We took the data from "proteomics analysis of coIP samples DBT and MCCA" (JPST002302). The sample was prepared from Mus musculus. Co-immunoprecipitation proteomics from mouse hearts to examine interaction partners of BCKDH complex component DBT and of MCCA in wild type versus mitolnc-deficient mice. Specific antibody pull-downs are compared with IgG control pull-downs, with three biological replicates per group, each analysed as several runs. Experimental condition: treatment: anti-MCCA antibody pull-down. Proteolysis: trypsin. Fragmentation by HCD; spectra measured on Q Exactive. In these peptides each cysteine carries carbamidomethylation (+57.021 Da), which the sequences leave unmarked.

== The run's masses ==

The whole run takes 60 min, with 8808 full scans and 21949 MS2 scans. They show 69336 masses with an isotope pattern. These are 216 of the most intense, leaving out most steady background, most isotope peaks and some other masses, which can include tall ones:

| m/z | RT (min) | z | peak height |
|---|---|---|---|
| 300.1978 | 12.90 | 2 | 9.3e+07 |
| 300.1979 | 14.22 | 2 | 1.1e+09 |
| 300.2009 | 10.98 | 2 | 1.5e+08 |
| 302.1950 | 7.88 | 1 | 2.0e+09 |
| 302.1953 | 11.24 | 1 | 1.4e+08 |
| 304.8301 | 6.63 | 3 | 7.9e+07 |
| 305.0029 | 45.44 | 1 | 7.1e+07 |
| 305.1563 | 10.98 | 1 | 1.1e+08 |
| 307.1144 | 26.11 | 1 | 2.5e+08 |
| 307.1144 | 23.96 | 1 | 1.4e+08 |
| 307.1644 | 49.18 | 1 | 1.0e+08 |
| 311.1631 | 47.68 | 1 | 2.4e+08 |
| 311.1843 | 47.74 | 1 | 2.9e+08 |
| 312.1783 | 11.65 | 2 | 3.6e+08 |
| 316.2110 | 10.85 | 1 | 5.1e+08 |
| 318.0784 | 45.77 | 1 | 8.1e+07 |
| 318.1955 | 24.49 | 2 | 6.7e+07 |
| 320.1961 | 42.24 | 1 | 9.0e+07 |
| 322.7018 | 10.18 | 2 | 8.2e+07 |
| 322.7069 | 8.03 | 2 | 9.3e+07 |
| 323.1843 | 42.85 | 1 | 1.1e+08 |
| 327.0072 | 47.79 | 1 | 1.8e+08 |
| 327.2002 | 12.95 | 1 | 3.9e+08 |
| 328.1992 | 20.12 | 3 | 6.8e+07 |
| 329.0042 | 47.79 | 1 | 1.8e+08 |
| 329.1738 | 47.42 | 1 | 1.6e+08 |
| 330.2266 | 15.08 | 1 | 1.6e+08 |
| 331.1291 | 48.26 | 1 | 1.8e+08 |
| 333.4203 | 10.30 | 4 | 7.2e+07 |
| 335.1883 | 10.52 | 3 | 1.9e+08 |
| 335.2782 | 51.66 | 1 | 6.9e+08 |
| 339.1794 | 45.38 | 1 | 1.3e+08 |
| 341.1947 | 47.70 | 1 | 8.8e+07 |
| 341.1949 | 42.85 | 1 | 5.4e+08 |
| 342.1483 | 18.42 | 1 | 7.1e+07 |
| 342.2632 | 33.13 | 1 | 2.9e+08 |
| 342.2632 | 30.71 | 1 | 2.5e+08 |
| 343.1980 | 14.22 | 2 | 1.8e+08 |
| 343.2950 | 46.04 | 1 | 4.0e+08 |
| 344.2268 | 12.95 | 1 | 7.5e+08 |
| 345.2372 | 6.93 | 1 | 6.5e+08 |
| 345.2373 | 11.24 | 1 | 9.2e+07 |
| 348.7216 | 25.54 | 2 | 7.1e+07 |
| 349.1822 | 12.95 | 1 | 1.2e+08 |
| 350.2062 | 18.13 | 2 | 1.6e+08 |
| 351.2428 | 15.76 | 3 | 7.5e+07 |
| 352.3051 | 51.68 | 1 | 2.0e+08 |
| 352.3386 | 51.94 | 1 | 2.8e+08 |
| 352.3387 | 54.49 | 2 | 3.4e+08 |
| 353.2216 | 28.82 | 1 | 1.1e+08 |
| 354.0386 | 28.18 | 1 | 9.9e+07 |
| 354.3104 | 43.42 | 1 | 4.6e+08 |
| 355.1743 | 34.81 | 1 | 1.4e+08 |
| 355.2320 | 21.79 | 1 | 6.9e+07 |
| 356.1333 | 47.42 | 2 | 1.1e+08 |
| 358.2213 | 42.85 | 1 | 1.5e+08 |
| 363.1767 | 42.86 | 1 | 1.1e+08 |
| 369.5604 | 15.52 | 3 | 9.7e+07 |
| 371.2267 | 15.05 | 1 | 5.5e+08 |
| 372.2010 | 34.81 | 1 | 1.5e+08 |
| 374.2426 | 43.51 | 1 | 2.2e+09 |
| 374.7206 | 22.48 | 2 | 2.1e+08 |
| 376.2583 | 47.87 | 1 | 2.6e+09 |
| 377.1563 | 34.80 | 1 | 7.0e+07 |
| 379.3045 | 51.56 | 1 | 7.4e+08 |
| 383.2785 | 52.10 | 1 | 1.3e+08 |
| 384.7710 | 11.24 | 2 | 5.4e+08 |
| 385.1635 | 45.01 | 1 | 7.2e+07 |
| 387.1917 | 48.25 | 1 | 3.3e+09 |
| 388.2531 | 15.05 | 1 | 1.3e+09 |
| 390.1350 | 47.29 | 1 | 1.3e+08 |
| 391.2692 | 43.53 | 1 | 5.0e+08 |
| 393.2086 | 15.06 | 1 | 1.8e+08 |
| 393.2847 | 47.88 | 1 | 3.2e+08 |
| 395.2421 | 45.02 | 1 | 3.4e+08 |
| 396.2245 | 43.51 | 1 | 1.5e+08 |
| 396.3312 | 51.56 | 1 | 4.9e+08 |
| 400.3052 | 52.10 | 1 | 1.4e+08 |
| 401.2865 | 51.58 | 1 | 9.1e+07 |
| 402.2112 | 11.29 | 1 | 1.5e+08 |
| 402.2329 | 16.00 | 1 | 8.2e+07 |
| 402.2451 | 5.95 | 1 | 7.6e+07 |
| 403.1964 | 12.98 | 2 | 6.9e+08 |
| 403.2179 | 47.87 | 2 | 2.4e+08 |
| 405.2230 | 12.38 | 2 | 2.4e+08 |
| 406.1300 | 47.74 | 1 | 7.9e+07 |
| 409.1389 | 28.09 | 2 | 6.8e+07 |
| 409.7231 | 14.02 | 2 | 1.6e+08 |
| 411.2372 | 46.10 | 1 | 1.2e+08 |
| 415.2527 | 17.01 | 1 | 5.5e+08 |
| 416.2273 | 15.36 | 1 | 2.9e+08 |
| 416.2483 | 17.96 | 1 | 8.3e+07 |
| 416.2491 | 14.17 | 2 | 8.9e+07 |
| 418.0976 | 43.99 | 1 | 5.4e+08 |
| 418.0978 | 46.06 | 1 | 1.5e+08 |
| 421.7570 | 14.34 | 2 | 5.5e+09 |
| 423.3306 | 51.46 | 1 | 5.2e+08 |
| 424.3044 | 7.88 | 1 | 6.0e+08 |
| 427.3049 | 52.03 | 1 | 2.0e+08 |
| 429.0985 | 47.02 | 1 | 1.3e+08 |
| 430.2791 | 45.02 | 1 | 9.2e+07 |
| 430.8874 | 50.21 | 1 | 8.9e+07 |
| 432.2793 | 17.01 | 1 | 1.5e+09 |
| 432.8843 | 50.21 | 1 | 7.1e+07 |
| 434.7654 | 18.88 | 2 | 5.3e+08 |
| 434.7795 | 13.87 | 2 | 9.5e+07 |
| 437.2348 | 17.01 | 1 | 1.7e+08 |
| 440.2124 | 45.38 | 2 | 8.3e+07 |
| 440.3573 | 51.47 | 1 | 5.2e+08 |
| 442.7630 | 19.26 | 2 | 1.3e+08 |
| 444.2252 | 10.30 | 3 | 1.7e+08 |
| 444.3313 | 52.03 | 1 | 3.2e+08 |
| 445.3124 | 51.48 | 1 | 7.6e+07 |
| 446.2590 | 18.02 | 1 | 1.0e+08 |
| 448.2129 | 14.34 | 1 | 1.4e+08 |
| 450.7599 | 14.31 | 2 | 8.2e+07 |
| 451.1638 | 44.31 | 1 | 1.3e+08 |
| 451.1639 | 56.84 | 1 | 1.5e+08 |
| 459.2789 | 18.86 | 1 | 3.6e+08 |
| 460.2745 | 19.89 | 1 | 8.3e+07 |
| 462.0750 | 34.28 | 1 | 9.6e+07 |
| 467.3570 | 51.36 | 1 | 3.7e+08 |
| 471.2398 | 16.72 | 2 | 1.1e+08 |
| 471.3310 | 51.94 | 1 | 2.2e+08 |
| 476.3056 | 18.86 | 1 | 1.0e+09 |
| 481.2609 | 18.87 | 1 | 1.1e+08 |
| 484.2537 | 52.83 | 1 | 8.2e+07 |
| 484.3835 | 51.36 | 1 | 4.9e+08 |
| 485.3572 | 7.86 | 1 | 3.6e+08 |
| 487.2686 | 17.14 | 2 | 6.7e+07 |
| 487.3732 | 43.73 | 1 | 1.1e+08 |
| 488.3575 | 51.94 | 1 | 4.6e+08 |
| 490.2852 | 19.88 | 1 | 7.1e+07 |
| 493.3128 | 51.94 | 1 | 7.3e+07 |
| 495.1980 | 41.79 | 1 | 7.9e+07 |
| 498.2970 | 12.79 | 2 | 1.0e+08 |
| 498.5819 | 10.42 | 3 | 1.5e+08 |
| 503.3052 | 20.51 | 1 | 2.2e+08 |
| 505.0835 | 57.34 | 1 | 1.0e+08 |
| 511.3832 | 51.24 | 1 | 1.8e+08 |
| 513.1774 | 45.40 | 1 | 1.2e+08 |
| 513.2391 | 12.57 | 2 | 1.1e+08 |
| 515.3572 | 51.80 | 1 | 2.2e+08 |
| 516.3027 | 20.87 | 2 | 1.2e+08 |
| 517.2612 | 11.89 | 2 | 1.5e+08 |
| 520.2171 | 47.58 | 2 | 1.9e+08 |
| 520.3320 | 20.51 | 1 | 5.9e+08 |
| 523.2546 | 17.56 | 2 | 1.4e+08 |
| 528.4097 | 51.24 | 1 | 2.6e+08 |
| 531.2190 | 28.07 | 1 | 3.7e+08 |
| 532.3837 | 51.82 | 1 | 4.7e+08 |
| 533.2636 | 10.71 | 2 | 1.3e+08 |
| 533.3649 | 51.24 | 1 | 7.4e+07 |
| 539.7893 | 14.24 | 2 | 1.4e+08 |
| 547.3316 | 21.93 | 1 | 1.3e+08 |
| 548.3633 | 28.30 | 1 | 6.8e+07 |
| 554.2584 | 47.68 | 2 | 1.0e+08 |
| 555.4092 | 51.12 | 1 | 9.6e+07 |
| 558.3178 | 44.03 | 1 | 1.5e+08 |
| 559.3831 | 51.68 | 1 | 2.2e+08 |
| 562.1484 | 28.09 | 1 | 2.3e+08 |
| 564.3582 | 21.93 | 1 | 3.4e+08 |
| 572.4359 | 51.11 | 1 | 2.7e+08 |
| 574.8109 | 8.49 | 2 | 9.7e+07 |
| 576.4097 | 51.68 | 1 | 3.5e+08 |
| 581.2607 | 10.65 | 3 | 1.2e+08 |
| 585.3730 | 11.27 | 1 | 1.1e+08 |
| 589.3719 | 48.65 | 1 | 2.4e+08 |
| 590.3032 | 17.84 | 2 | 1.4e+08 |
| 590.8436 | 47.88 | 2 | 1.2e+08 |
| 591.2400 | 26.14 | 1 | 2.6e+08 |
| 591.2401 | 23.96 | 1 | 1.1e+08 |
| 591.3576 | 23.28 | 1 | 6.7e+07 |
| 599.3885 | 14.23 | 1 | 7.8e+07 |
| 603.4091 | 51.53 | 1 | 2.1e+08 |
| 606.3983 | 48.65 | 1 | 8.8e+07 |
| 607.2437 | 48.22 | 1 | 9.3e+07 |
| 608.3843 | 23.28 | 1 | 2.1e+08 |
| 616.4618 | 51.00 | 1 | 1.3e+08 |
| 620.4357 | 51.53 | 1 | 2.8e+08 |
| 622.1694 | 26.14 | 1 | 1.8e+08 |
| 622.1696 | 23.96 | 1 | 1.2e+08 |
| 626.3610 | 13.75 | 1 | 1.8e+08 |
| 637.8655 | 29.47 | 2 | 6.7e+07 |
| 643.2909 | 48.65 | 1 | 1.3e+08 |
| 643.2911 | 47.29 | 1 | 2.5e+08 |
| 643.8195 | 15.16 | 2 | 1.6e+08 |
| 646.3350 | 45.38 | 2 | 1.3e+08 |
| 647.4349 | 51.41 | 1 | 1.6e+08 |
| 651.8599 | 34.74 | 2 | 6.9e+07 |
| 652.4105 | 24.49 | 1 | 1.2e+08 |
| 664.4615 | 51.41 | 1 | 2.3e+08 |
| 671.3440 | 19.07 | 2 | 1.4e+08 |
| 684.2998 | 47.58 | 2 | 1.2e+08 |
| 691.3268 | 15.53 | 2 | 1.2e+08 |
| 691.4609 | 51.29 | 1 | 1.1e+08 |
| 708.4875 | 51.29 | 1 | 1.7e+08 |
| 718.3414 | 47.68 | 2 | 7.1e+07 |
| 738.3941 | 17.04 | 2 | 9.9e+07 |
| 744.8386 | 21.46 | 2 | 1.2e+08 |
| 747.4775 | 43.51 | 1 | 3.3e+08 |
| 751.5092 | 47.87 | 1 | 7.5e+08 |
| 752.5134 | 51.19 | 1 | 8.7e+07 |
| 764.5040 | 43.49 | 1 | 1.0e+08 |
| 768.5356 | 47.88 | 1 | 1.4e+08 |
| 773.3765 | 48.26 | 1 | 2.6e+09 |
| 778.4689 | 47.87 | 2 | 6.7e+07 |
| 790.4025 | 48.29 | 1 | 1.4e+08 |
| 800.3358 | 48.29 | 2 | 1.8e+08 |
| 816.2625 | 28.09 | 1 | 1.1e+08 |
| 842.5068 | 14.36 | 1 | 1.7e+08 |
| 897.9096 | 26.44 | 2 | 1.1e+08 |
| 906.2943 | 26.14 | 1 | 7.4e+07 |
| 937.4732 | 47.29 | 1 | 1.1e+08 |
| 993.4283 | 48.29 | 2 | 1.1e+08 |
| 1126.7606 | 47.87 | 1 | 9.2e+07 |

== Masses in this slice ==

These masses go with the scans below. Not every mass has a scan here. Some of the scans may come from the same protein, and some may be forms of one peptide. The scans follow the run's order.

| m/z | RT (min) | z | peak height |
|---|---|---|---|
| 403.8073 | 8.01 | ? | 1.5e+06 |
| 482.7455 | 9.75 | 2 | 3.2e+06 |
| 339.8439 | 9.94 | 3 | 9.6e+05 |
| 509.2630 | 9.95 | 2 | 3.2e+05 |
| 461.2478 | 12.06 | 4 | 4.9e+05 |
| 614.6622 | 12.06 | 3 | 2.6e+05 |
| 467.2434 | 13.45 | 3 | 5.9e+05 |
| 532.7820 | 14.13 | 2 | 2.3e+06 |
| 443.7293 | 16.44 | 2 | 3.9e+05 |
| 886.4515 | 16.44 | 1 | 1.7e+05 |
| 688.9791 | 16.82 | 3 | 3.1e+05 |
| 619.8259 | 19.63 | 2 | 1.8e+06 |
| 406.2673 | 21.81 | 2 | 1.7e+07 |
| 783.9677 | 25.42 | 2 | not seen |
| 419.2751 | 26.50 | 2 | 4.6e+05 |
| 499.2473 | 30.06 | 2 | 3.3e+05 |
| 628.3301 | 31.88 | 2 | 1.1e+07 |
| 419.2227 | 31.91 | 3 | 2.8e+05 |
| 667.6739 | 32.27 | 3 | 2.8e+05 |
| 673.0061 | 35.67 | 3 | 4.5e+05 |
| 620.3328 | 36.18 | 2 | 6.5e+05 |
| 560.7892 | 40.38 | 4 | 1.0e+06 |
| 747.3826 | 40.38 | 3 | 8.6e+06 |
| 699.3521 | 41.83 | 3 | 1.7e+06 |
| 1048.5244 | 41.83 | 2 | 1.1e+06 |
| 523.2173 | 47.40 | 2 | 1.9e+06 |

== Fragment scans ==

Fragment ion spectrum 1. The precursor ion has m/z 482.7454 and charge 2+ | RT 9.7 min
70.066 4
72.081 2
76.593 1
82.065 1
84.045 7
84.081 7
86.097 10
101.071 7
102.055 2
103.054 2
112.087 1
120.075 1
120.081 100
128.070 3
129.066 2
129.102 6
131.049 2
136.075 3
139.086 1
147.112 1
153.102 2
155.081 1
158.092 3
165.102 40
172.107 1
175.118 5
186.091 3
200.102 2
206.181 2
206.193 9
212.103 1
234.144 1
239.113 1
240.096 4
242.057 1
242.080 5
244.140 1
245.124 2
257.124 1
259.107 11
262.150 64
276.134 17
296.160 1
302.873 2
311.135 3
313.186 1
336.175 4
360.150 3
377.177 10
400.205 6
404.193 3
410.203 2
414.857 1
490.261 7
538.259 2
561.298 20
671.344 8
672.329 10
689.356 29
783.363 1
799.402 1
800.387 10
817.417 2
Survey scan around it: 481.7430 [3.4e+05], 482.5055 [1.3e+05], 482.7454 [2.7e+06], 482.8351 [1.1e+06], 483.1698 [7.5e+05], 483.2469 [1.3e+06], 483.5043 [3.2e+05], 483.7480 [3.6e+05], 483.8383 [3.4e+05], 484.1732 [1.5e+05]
Matches:
1) FGAQEEKR	50%
2) other	50%
Fragment ions: imm. E-H2O at 84.05 | imm. K-NH3 at 84.08 | imm. Q at 101.07 | imm. E at 102.06 | imm. R-NH3 at 112.09 | imm. F at 120.08 | int(GA) at 129.07 | y1-NH3 at 158.09 | int(AQ-CO) at 172.11 | y1 at 175.12 | int(AQ) at 200.10 | int(GAQ) at 257.12 | b3 at 276.13 | y5-H2O(2+) at 336.18 | y7-H2O(2+) at 400.21 | b4 at 404.19 | y4 at 561.30 | y5-H2O at 671.34 | y5-NH3 at 672.33 | y5 at 689.36 | y7-H2O at 799.40 | y7-NH3 at 800.39 | y7 at 817.42

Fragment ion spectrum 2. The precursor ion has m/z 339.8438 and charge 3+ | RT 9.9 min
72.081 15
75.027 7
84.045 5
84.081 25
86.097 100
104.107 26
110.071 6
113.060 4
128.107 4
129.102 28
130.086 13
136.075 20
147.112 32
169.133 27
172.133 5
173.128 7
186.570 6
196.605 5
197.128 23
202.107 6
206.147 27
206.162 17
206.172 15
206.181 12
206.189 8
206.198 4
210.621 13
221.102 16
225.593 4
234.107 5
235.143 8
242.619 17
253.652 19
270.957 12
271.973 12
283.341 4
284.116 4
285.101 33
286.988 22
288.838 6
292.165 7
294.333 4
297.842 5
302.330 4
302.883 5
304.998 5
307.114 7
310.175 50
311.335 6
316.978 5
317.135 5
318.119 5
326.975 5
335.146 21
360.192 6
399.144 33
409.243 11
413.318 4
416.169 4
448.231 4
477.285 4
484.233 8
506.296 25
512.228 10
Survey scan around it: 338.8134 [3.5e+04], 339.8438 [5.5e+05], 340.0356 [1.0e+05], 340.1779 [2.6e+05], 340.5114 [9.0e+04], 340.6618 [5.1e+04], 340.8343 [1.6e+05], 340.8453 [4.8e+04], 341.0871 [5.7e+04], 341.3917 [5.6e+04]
Matches:
1) M(+15.99)HNIPVYK	99%
Fragment ions: imm. V at 72.08 | imm. K-NH3 at 84.08 | imm. L/I at 86.10 | imm. H at 110.07 | y1-H2O at 129.10 | y1-NH3 at 130.09 | imm. Y at 136.08 | y1 at 147.11 | int(PV-CO) at 169.13 | int(PV) at 197.13 | b2-CH4SO at 221.10 | y4(2+) at 253.65 | b2 at 285.10 | y2-H2O at 292.17 | y2 at 310.18 | b3-CH4SO at 335.15 | int(PVY) at 360.19 | b3 at 399.14 | y3 at 409.24 | b4-CH4SO at 448.23 | a4 at 484.23 | y4 at 506.30 | b4 at 512.23

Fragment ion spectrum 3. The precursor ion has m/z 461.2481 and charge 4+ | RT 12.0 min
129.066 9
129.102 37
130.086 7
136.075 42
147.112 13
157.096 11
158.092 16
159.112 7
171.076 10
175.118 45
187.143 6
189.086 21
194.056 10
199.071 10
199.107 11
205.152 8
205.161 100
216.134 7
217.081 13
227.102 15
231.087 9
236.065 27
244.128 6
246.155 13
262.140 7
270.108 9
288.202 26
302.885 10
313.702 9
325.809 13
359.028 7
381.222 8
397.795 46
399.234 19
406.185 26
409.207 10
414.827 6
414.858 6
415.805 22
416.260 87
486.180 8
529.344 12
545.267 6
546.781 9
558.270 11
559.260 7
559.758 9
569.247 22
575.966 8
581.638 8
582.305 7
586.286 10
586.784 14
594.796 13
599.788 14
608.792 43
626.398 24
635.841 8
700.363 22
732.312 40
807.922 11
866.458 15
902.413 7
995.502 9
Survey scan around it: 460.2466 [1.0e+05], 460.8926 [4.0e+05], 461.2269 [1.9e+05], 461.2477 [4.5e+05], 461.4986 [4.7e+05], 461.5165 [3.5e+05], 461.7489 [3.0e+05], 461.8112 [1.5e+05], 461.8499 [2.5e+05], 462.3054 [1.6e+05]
Matches:
1) VGASKEEREETPIQLR	99%
Fragment ions: a2 at 129.10 | b2 at 157.10 | y1-NH3 at 158.09 | y1 at 175.12 | y2 at 288.20 | y5(2+) at 313.70 | y3-NH3 at 399.23 | y3 at 416.26 | y4 at 529.34 | b10(2+) at 558.27 | y15(3+) at 581.64 | b11-H2O(2+) at 599.79 | b11(2+) at 608.79 | y5 at 626.40 | y10(2+) at 635.84 | y11(2+) at 700.36 | y13(2+) at 807.92

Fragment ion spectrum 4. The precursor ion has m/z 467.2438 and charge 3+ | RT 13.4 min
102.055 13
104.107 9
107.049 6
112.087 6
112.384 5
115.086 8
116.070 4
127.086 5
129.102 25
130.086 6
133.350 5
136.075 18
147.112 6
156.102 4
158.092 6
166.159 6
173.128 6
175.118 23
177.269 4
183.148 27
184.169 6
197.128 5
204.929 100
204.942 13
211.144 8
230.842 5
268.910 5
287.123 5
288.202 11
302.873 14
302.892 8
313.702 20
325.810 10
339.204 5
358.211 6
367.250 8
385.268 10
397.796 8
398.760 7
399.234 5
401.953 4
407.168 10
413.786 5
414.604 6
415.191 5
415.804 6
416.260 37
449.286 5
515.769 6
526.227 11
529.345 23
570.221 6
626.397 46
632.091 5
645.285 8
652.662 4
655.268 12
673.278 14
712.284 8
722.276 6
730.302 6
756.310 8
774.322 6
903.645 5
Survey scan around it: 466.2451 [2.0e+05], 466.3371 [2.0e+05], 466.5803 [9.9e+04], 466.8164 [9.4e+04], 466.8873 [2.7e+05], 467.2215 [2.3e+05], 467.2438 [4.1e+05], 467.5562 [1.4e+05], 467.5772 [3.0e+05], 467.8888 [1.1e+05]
Compared with scan 3, the neutral mass is about 442.25 Da lighter. Shared peaks include scan 3's y1, y2, y3, y4, y5 and y5(2+).
Matches:
1) EEREETPIQLR	99%
Fragment ions: a1 at 102.06 | imm. R-NH3 at 112.09 | y1-NH3 at 158.09 | y1 at 175.12 | y2 at 288.20 | y5(2+) at 313.70 | int(PIQ) at 339.20 | y3-NH3 at 399.23 | b3 at 415.19 | y3 at 416.26 | b4-H2O at 526.23 | y4 at 529.35 | y5 at 626.40 | a5 at 645.29 | b5-H2O at 655.27 | b5 at 673.28 | b6-H2O at 756.31 | b6 at 774.32

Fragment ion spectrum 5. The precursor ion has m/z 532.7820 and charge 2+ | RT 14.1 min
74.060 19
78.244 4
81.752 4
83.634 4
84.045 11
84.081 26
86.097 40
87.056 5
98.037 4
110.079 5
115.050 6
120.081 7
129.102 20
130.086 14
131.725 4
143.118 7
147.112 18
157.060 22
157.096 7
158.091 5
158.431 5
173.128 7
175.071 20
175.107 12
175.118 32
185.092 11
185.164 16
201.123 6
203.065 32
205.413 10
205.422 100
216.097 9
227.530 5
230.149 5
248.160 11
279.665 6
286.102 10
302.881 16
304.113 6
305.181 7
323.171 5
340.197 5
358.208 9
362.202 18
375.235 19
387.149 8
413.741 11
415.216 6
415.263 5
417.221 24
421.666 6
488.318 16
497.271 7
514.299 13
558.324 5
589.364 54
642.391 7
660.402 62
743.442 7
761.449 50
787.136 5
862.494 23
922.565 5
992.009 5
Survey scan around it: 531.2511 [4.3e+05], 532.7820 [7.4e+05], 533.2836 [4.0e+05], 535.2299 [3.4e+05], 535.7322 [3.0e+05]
Matches:
1) DSTTLGKGGTK	99%
Fragment ions: imm. T at 74.06 | imm. K-NH3 at 84.08 | imm. L/I at 86.10 | y1-H2O at 129.10 | y1-NH3 at 130.09 | y1 at 147.11 | a2 at 175.07 | b2 at 203.07 | int(GGT) at 216.10 | y2-H2O at 230.15 | y2 at 248.16 | b3-H2O at 286.10 | b3 at 304.11 | y3 at 305.18 | y4 at 362.20 | b4-H2O at 387.15 | y7-H2O at 642.39 | y7 at 660.40 | y8-H2O at 743.44 | y8 at 761.45 | y9 at 862.49

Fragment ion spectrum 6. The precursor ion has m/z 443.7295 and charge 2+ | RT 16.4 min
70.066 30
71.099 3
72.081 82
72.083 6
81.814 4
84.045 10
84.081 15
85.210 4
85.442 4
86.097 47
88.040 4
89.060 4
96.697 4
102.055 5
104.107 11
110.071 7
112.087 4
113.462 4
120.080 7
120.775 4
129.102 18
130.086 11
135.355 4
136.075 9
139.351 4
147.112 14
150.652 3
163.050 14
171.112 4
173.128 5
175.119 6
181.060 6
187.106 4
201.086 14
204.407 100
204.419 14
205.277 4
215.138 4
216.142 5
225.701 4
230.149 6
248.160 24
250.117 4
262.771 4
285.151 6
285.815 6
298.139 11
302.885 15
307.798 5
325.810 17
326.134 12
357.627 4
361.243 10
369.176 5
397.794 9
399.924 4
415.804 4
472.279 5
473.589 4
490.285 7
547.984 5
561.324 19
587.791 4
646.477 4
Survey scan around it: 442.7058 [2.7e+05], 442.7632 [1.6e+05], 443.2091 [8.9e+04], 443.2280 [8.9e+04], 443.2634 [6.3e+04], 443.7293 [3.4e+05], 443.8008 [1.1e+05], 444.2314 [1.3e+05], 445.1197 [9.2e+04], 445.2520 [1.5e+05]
Matches:
1) (-17.03)-QDVAEITK	99%
Fragment ions: imm. V at 72.08 | a1 at 84.05 | imm. K-NH3 at 84.08 | imm. L/I at 86.10 | imm. D at 88.04 | imm. E at 102.06 | y1-H2O at 129.10 | y1-NH3 at 130.09 | y1 at 147.11 | y2-H2O at 230.15 | y2 at 248.16 | a3 at 298.14 | b3 at 326.13 | y3 at 361.24 | y4-H2O at 472.28 | y4 at 490.29 | y5 at 561.32

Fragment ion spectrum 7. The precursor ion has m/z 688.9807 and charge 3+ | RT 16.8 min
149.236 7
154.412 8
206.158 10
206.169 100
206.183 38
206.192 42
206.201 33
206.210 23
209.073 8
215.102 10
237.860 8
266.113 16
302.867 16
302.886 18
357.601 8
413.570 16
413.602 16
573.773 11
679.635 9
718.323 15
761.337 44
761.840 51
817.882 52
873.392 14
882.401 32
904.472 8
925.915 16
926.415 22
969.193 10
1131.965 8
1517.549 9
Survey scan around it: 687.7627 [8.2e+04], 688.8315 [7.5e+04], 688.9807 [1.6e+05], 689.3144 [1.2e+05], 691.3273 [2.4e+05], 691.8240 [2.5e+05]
Matches:
1) (+42.01)-ATSELSCQVSEENQERR	90%
Fragment ions: b2 at 215.10 | y9(2+) at 573.77 | y12(2+) at 761.34 | y12(2+) 13C at 761.84 | y13(2+) at 817.88 | y14-H2O(2+) at 873.39 | y14(2+) at 882.40 | y15(2+) at 925.92 | y15(2+) 13C at 926.42

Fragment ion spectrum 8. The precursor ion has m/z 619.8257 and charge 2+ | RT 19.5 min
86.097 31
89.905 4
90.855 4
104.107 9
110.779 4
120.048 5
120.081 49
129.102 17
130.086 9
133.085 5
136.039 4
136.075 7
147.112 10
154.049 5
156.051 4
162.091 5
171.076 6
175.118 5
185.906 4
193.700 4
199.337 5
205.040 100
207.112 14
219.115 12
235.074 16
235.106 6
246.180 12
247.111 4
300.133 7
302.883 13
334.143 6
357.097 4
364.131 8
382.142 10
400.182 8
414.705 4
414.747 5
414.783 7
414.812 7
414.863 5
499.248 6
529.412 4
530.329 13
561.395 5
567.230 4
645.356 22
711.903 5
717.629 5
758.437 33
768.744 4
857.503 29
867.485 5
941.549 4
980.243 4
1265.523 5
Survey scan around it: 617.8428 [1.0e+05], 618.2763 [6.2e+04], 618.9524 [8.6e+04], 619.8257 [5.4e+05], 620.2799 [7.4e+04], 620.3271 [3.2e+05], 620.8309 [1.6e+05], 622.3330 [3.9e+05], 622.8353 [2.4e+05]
Matches:
1) FSM(+15.99)VIDNGIVK	99%
Fragment ions: imm. L/I at 86.10 | imm. F at 120.08 | y1-H2O at 129.10 | y1-NH3 at 130.09 | y1 at 147.11 | a2 at 207.11 | int(M(+15.99)V-CO) at 219.12 | int(SM(+15.99)) at 235.07 | b2 at 235.11 | y2 at 246.18 | int(M(+15.99)V) at 247.11 | int(SM(+15.99)V) at 334.14 | b3-H2O at 364.13 | b3 at 382.14 | int(IDNG) at 400.18 | y5 at 530.33 | y6 at 645.36 | y7 at 758.44 | y8 at 857.50

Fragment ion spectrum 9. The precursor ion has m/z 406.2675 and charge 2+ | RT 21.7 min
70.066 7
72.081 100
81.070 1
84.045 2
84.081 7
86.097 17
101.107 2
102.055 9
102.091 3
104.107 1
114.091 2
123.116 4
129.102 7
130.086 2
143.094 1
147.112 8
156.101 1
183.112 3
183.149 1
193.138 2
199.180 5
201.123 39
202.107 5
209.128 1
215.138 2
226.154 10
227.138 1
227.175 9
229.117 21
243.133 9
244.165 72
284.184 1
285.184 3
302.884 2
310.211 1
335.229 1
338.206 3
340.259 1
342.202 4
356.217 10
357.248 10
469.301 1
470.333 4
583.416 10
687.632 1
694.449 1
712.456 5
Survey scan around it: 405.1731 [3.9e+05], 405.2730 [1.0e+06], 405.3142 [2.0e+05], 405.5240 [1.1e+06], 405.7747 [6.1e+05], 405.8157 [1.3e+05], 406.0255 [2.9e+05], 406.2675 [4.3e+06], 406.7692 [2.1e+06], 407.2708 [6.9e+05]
Matches:
1) VELLLPK	98%
Fragment ions: imm. P at 70.07 | imm. V at 72.08 | imm. E-H2O at 84.05 | imm. K-NH3 at 84.08 | imm. L/I at 86.10 | imm. K at 101.11 | imm. E at 102.06 | y1-H2O at 129.10 | y1-NH3 at 130.09 | y1 at 147.11 | int(LL-CO) at 199.18 | a2 at 201.12 | int(EL-CO) at 215.14 | y2-H2O at 226.15 | y2-NH3 at 227.14 | int(LL) at 227.18 | b2 at 229.12 | int(EL) at 243.13 | y2 at 244.17 | int(ELL-H2O) at 338.21 | int(LLL) at 340.26 | b3 at 342.20 | int(ELL) at 356.22 | y3 at 357.25 | int(ELLL) at 469.30 | y4 at 470.33 | y5 at 583.42 | y6-H2O at 694.45 | y6 at 712.46

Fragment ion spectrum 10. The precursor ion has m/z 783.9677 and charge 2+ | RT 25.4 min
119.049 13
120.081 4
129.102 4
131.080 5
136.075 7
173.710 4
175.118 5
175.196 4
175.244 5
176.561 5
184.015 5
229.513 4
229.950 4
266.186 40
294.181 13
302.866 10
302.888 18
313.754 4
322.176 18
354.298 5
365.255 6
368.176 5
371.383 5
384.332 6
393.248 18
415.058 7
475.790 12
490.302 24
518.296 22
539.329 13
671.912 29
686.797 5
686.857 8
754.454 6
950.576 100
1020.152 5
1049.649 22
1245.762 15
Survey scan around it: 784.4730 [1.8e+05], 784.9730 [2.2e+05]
Matches:
1) (-17.03)-QLPPVVPVSKPGPLR	99%
Fragment ions: y1 at 175.12 | a3 at 294.18 | b3 at 322.18 | int(PPVV) at 393.25 | y9(2+) at 475.79 | a5 at 490.30 | b5 at 518.30 | y5 at 539.33 | y13(2+) at 671.91 | y7 at 754.45 | y9 at 950.58 | y10 at 1049.65 | y12 at 1245.76

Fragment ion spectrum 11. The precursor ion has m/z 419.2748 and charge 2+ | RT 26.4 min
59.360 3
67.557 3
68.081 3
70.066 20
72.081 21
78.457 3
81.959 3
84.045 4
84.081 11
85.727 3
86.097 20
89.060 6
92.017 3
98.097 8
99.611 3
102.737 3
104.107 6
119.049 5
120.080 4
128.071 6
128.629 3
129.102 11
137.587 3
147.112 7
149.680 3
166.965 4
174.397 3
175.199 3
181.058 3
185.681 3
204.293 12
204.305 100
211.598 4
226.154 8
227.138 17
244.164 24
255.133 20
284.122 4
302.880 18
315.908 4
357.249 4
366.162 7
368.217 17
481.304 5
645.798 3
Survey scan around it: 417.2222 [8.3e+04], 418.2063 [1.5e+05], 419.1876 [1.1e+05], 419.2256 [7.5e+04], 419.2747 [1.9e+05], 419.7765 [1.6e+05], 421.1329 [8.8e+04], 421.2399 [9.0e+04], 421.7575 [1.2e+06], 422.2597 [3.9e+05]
Relative to scan 9, this peptide measures about 26.01 Da heavier. Recurring here: scan 9's y1, y2 and y3. Moved by the same mass: that scan's b2 to 255.13, b3 to 368.22.
Matches:
1) (+26.02)-VELLLPK	85%
2) other	15%
Fragment ions: imm. P at 70.07 | imm. V at 72.08 | imm. E-H2O at 84.05 | imm. K-NH3 at 84.08 | imm. L/I at 86.10 | a1 at 98.10 | y1-H2O at 129.10 | y1 at 147.11 | y2-H2O at 226.15 | a2 at 227.14 | y2 at 244.16 | b2 at 255.13 | y3 at 357.25 | b3 at 368.22 | b4 at 481.30

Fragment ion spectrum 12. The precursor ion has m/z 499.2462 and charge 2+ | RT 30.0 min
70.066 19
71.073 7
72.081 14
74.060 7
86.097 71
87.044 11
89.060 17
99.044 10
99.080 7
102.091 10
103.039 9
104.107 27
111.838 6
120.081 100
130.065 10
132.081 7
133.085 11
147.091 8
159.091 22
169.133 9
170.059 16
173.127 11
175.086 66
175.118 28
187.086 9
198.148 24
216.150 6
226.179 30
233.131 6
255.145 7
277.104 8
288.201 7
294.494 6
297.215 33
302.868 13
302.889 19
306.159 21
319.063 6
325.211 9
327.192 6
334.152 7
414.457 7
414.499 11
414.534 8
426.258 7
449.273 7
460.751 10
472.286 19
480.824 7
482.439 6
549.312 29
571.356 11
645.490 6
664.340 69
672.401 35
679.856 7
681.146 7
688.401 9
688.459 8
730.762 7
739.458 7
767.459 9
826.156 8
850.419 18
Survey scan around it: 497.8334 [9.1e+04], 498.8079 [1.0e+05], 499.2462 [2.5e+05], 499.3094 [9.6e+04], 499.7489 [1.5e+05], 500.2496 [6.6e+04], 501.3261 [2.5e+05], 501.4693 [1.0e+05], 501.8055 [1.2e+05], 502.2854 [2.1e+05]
Matches:
1) FWDNFLR	85%
2) other	15%
Fragment ions: imm. L/I at 86.10 | imm. F at 120.08 | imm. W at 159.09 | y1 at 175.12 | y2 at 288.20 | a2 at 306.16 | b2 at 334.15 | y4 at 549.31 | y5 at 664.34 | y6 at 850.42

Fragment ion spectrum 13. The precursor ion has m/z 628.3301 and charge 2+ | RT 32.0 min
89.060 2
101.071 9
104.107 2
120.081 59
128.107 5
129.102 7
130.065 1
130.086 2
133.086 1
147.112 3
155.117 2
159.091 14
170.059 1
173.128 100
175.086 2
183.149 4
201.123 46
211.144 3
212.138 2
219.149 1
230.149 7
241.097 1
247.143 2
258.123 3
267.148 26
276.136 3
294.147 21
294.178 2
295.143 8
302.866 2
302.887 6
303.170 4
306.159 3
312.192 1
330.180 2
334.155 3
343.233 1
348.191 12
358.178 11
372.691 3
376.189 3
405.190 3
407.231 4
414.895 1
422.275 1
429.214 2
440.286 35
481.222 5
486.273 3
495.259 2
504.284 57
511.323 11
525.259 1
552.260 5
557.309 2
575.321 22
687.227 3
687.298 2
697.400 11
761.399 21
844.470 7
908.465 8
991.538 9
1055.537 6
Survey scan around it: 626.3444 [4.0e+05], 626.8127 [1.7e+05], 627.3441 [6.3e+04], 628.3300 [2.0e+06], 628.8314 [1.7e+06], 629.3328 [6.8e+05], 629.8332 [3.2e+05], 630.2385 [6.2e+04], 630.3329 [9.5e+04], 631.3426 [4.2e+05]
Matches:
1) TVFFWAPIM(+15.99)K	99%
Fragment ions: imm. F at 120.08 | y1-H2O at 129.10 | y1-NH3 at 130.09 | y1 at 147.11 | imm. W at 159.09 | a2 at 173.13 | int(PI-CO) at 183.15 | b2 at 201.12 | int(PI) at 211.14 | int(VF-CO) at 219.15 | y2-CH4SO at 230.15 | int(VF) at 247.14 | int(WA) at 258.12 | int(FF-CO) at 267.15 | y2-H2O at 276.14 | y2 at 294.15 | int(FF) at 295.14 | int(FW-CO) at 306.16 | b3-H2O at 330.18 | int(FW) at 334.16 | y3-CH4SO at 343.23 | b3 at 348.19 | int(PIM(+15.99)) at 358.18 | y6-NH3(2+) at 372.69 | int(FWA) at 405.19 | y3 at 407.23 | int(APIM(+15.99)) at 429.21 | y4-CH4SO at 440.29 | int(FFW) at 481.22 | y4-H2O at 486.27 | b4 at 495.26 | y4 at 504.28 | y5-CH4SO at 511.32 | int(FFWA) at 552.26 | y5 at 575.32 | y6-CH4SO at 697.40 | y6 at 761.40 | y7-CH4SO at 844.47 | y7 at 908.47 | y8-CH4SO at 991.54 | y8 at 1055.54

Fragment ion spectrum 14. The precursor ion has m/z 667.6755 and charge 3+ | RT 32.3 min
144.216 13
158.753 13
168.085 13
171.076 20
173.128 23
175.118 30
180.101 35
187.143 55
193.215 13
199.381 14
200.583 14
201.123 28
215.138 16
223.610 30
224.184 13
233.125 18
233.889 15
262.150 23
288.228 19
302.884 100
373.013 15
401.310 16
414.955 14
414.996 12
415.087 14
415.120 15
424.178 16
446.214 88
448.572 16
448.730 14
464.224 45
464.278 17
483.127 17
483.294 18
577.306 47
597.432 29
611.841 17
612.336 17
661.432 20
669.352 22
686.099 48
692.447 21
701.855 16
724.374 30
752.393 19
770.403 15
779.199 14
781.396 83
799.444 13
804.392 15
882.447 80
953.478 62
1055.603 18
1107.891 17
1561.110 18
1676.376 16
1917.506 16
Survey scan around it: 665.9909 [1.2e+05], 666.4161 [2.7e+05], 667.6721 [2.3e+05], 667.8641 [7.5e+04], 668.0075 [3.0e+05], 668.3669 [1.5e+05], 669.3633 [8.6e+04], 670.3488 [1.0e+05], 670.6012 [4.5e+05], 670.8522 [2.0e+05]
Matches:
1) LSTAQSTVLM(+15.99)ATGFIW(+15.99)SR	90%
Fragment ions: a2 at 173.13 | y1 at 175.12 | b2 at 201.12 | y3-H2O(2+) at 223.61 | y2 at 262.15 | y3-H2O at 446.21 | y3 at 464.22 | y4 at 577.31 | y5 at 724.37 | b8-H2O at 770.40 | y6 at 781.40 | y7 at 882.45 | y8 at 953.48

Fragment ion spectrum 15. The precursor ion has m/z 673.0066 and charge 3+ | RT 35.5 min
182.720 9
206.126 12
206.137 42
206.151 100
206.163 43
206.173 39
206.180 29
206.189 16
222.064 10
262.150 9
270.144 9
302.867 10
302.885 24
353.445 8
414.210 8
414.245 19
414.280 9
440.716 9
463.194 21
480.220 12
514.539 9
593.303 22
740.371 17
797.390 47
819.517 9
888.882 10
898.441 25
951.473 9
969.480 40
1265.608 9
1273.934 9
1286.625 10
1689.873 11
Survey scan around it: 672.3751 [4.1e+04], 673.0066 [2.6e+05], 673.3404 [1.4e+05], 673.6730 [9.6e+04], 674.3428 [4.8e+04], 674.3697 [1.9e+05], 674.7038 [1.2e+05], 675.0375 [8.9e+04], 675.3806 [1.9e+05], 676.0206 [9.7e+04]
Matches:
1) LSTAQSTVLM(+15.99)ATGFIW(+31.99)SR	40%
2) other	60%
Fragment ions: y2 at 262.15 | y7-H2O(2+) at 440.72 | y3-NH3 at 463.19 | y3 at 480.22 | y4 at 593.30 | y5 at 740.37 | y6 at 797.39 | y7 at 898.44 | y8-H2O at 951.47 | y8 at 969.48

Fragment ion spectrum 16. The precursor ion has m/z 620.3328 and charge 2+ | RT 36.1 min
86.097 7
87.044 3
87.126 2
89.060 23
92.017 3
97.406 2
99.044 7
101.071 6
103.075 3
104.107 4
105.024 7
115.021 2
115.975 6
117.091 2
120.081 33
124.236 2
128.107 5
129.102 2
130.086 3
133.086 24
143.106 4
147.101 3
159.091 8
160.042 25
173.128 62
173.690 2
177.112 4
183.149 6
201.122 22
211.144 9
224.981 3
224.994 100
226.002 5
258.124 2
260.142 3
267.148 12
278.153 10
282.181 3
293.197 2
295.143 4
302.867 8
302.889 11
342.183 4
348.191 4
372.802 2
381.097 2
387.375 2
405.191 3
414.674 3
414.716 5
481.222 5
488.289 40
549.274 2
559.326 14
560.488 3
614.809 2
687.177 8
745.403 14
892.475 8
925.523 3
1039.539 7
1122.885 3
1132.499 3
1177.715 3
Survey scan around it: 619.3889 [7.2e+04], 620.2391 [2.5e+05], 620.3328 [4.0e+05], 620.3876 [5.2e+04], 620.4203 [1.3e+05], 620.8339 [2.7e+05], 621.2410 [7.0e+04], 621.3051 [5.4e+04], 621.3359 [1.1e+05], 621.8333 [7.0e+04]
Compared with scan 13, this peptide measures about 15.99 Da lighter. The peaks in common include scan 13's b2 and b3. Shifted by that mass: that scan's y2 to 278.15, y4 to 488.29, y5 to 559.33, y6 to 745.40, y7 to 892.48.
Matches:
1) TVFFWAPIMK	99%
Fragment ions: imm. L/I at 86.10 | imm. F at 120.08 | y1-H2O at 129.10 | y1-NH3 at 130.09 | imm. W at 159.09 | a2 at 173.13 | b2 at 201.12 | y2-H2O at 260.14 | y2 at 278.15 | int(API) at 282.18 | int(PIM) at 342.18 | b3 at 348.19 | int(FWA) at 405.19 | int(FFW) at 481.22 | y4 at 488.29 | y5 at 559.33 | y6 at 745.40 | y7 at 892.48 | y8 at 1039.54

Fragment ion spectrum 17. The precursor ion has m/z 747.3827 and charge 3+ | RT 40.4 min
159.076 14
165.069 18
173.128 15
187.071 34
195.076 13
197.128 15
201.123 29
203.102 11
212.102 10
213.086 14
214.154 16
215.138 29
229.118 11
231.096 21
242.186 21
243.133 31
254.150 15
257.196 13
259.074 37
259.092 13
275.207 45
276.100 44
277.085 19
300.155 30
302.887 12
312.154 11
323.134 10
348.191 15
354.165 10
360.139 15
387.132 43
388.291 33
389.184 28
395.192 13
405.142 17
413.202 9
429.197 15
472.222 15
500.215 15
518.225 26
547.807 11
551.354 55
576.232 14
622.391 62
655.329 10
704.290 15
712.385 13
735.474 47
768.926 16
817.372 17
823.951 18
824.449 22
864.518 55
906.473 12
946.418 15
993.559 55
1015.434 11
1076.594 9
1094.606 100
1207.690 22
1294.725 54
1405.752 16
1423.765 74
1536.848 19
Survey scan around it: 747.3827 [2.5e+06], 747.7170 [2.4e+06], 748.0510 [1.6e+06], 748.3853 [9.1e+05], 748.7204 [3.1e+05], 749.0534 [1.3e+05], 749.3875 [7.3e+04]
Matches:
1) ADLEM(+15.99)QIESLTEELAYLKK	99%
Fragment ions: a2 at 159.08 | int(SL-CO) at 173.13 | b2 at 187.07 | int(LT-H2O) at 197.13 | int(SL) at 201.12 | int(TE-CO) at 203.10 | int(TE-H2O) at 213.09 | int(LT) at 215.14 | int(DL) at 229.12 | int(TE) at 231.10 | int(LK) at 242.19 | int(LE) at 243.13 | y2-H2O at 257.20 | int(EM(+15.99)-H2O) at 259.07 | int(EE) at 259.09 | y2 at 275.21 | int(M(+15.99)Q) at 276.10 | int(EM(+15.99)) at 277.09 | b3 at 300.16 | int(LAY) at 348.19 | int(TEE) at 360.14 | int(EM(+15.99)Q-H2O) at 387.13 | y3 at 388.29 | int(M(+15.99)QI) at 389.18 | int(EM(+15.99)Q) at 405.14 | b4 at 429.20 | int(LEM(+15.99)Q) at 518.23 | y9(2+) at 547.81 | y4 at 551.35 | b5 at 576.23 | y5 at 622.39 | b6 at 704.29 | y12(2+) at 712.39 | y6 at 735.47 | y13(2+) at 768.93 | b7 at 817.37 | y14-H2O(2+) at 823.95 | y14-NH3(2+) at 824.45 | y7 at 864.52 | y15(2+) at 906.47 | b8 at 946.42 | y8 at 993.56 | b9-H2O at 1015.43 | y9-H2O at 1076.59 | y9 at 1094.61 | y10 at 1207.69 | y11 at 1294.73 | y12-H2O at 1405.75 | y12 at 1423.77 | y13 at 1536.85

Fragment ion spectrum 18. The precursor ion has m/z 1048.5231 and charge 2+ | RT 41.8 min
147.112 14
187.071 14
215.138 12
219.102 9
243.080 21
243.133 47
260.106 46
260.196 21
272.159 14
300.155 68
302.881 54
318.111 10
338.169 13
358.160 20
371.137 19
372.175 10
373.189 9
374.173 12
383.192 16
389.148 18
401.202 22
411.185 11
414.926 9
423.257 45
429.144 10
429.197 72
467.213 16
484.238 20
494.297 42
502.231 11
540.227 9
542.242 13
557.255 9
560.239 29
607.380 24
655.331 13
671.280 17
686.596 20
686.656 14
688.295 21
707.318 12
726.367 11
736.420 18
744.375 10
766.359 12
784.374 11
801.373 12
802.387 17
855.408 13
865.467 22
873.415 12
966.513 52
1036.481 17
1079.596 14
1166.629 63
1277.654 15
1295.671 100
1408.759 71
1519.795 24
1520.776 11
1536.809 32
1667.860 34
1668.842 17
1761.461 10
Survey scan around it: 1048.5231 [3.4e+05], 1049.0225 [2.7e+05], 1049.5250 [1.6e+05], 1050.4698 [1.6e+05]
Relative to scan 17, this peptide measures about 144.09 Da lighter. Recurring here: scan 17's b2, b3 and b4.
Matches:
1) ADLEMQIESLTEELAYLK	99%
Fragment ions: y1 at 147.11 | b2 at 187.07 | int(LT) at 215.14 | int(LE) at 243.13 | int(MQ) at 260.11 | y2 at 260.20 | a3 at 272.16 | b3 at 300.16 | int(DLE) at 358.16 | int(EMQ-H2O) at 371.14 | int(EEL) at 372.18 | int(MQI) at 373.19 | int(LEM) at 374.17 | int(EMQ) at 389.15 | a4 at 401.20 | b4-H2O at 411.19 | y3 at 423.26 | b4 at 429.20 | y4 at 494.30 | int(LEMQ) at 502.23 | b5 at 560.24 | y5 at 607.38 | b6 at 688.30 | y6 at 736.42 | b7 at 801.37 | y7 at 865.47 | y8 at 966.51 | y9 at 1079.60 | y10 at 1166.63 | y11-H2O at 1277.65 | y11 at 1295.67 | y12 at 1408.76 | y13-NH3 at 1519.80 | y13 at 1536.81 | y14 at 1667.86

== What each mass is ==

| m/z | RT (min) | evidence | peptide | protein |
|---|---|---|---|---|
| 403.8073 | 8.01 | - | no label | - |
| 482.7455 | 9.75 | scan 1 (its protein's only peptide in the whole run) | FGAQEEKR (uncertain) | Uncharacterized protein (Q3TUL6), if the peptide is right (rests on one peptide) |
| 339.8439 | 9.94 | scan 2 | M(+15.99)HNIPVYK | Mrpl49 |
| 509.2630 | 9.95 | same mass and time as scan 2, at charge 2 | M(+15.99)HNIPVYK | Mrpl49 |
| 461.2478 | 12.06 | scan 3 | VGASKEEREETPIQLR | Tcap |
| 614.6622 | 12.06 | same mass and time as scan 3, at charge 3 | VGASKEEREETPIQLR | Tcap |
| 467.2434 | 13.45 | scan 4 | EEREETPIQLR | Tcap |
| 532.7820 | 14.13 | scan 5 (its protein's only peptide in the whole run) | DSTTLGKGGTK | Sp7 (rests on one peptide) |
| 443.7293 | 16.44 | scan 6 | (-17.03)-QDVAEITK | Tcap |
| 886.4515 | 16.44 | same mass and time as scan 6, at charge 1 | (-17.03)-QDVAEITK | Tcap |
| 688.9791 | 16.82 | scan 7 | (+42.01)-ATSELSCQVSEENQERR | Tcap |
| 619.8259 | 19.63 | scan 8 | FSM(+15.99)VIDNGIVK | Prdx5 |
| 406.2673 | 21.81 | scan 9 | VELLLPK | Mpc2 (or a close relative) |
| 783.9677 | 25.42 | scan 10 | (-17.03)-QLPPVVPVSKPGPLR | Tcap |
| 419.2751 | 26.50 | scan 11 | (+26.02)-VELLLPK | Mpc2 (or a close relative) |
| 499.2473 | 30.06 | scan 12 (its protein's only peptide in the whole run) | FWDNFLR | Ndufb6 (rests on one peptide) |
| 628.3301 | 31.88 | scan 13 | TVFFWAPIM(+15.99)K | Mpc2 |
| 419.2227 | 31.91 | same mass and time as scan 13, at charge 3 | TVFFWAPIM(+15.99)K | Mpc2 |
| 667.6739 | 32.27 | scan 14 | LSTAQSTVLM(+15.99)ATGFIW(+15.99)SR | Mpc2 |
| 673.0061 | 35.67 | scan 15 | LSTAQSTVLM(+15.99)ATGFIW(+31.99)SR (only a guess) | Mpc2, if the peptide is right |
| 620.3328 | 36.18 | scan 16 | TVFFWAPIMK | Mpc2 |
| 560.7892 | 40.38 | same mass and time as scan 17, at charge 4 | ADLEM(+15.99)QIESLTEELAYLKK | KRT10 of Homo sapiens (or a close relative), a contaminant |
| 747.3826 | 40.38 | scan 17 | ADLEM(+15.99)QIESLTEELAYLKK | KRT10 of Homo sapiens (or a close relative), a contaminant |
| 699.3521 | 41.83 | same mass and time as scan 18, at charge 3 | ADLEMQIESLTEELAYLK | KRT10 of Homo sapiens (or a close relative), a contaminant |
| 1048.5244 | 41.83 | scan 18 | ADLEMQIESLTEELAYLK | KRT10 of Homo sapiens (or a close relative), a contaminant |
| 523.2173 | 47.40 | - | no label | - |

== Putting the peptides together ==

- Scans 3, 4, 6, 7 and 10: 5 peptides of Telethonin (Tcap, O70548). These scans cover residues 2-18, 99-114 and 131-153 of its 167 residues.
- Scans 9, 11, 13, 14 and 16: 3 peptides of Mitochondrial pyruvate carrier 2 (Mpc2, Q9D023). These scans cover residues 20-26, 40-49 and 67-84 of its 127 residues. 1 of the peptides could also come from a close relative. Scan 15 may belong here too.
- Scans 17 and 18: 2 peptides of Keratin, type I cytoskeletal 10 (KRT10, P13645, Homo sapiens), a common contaminant. These scans cover residues 267-285 of its 584 residues.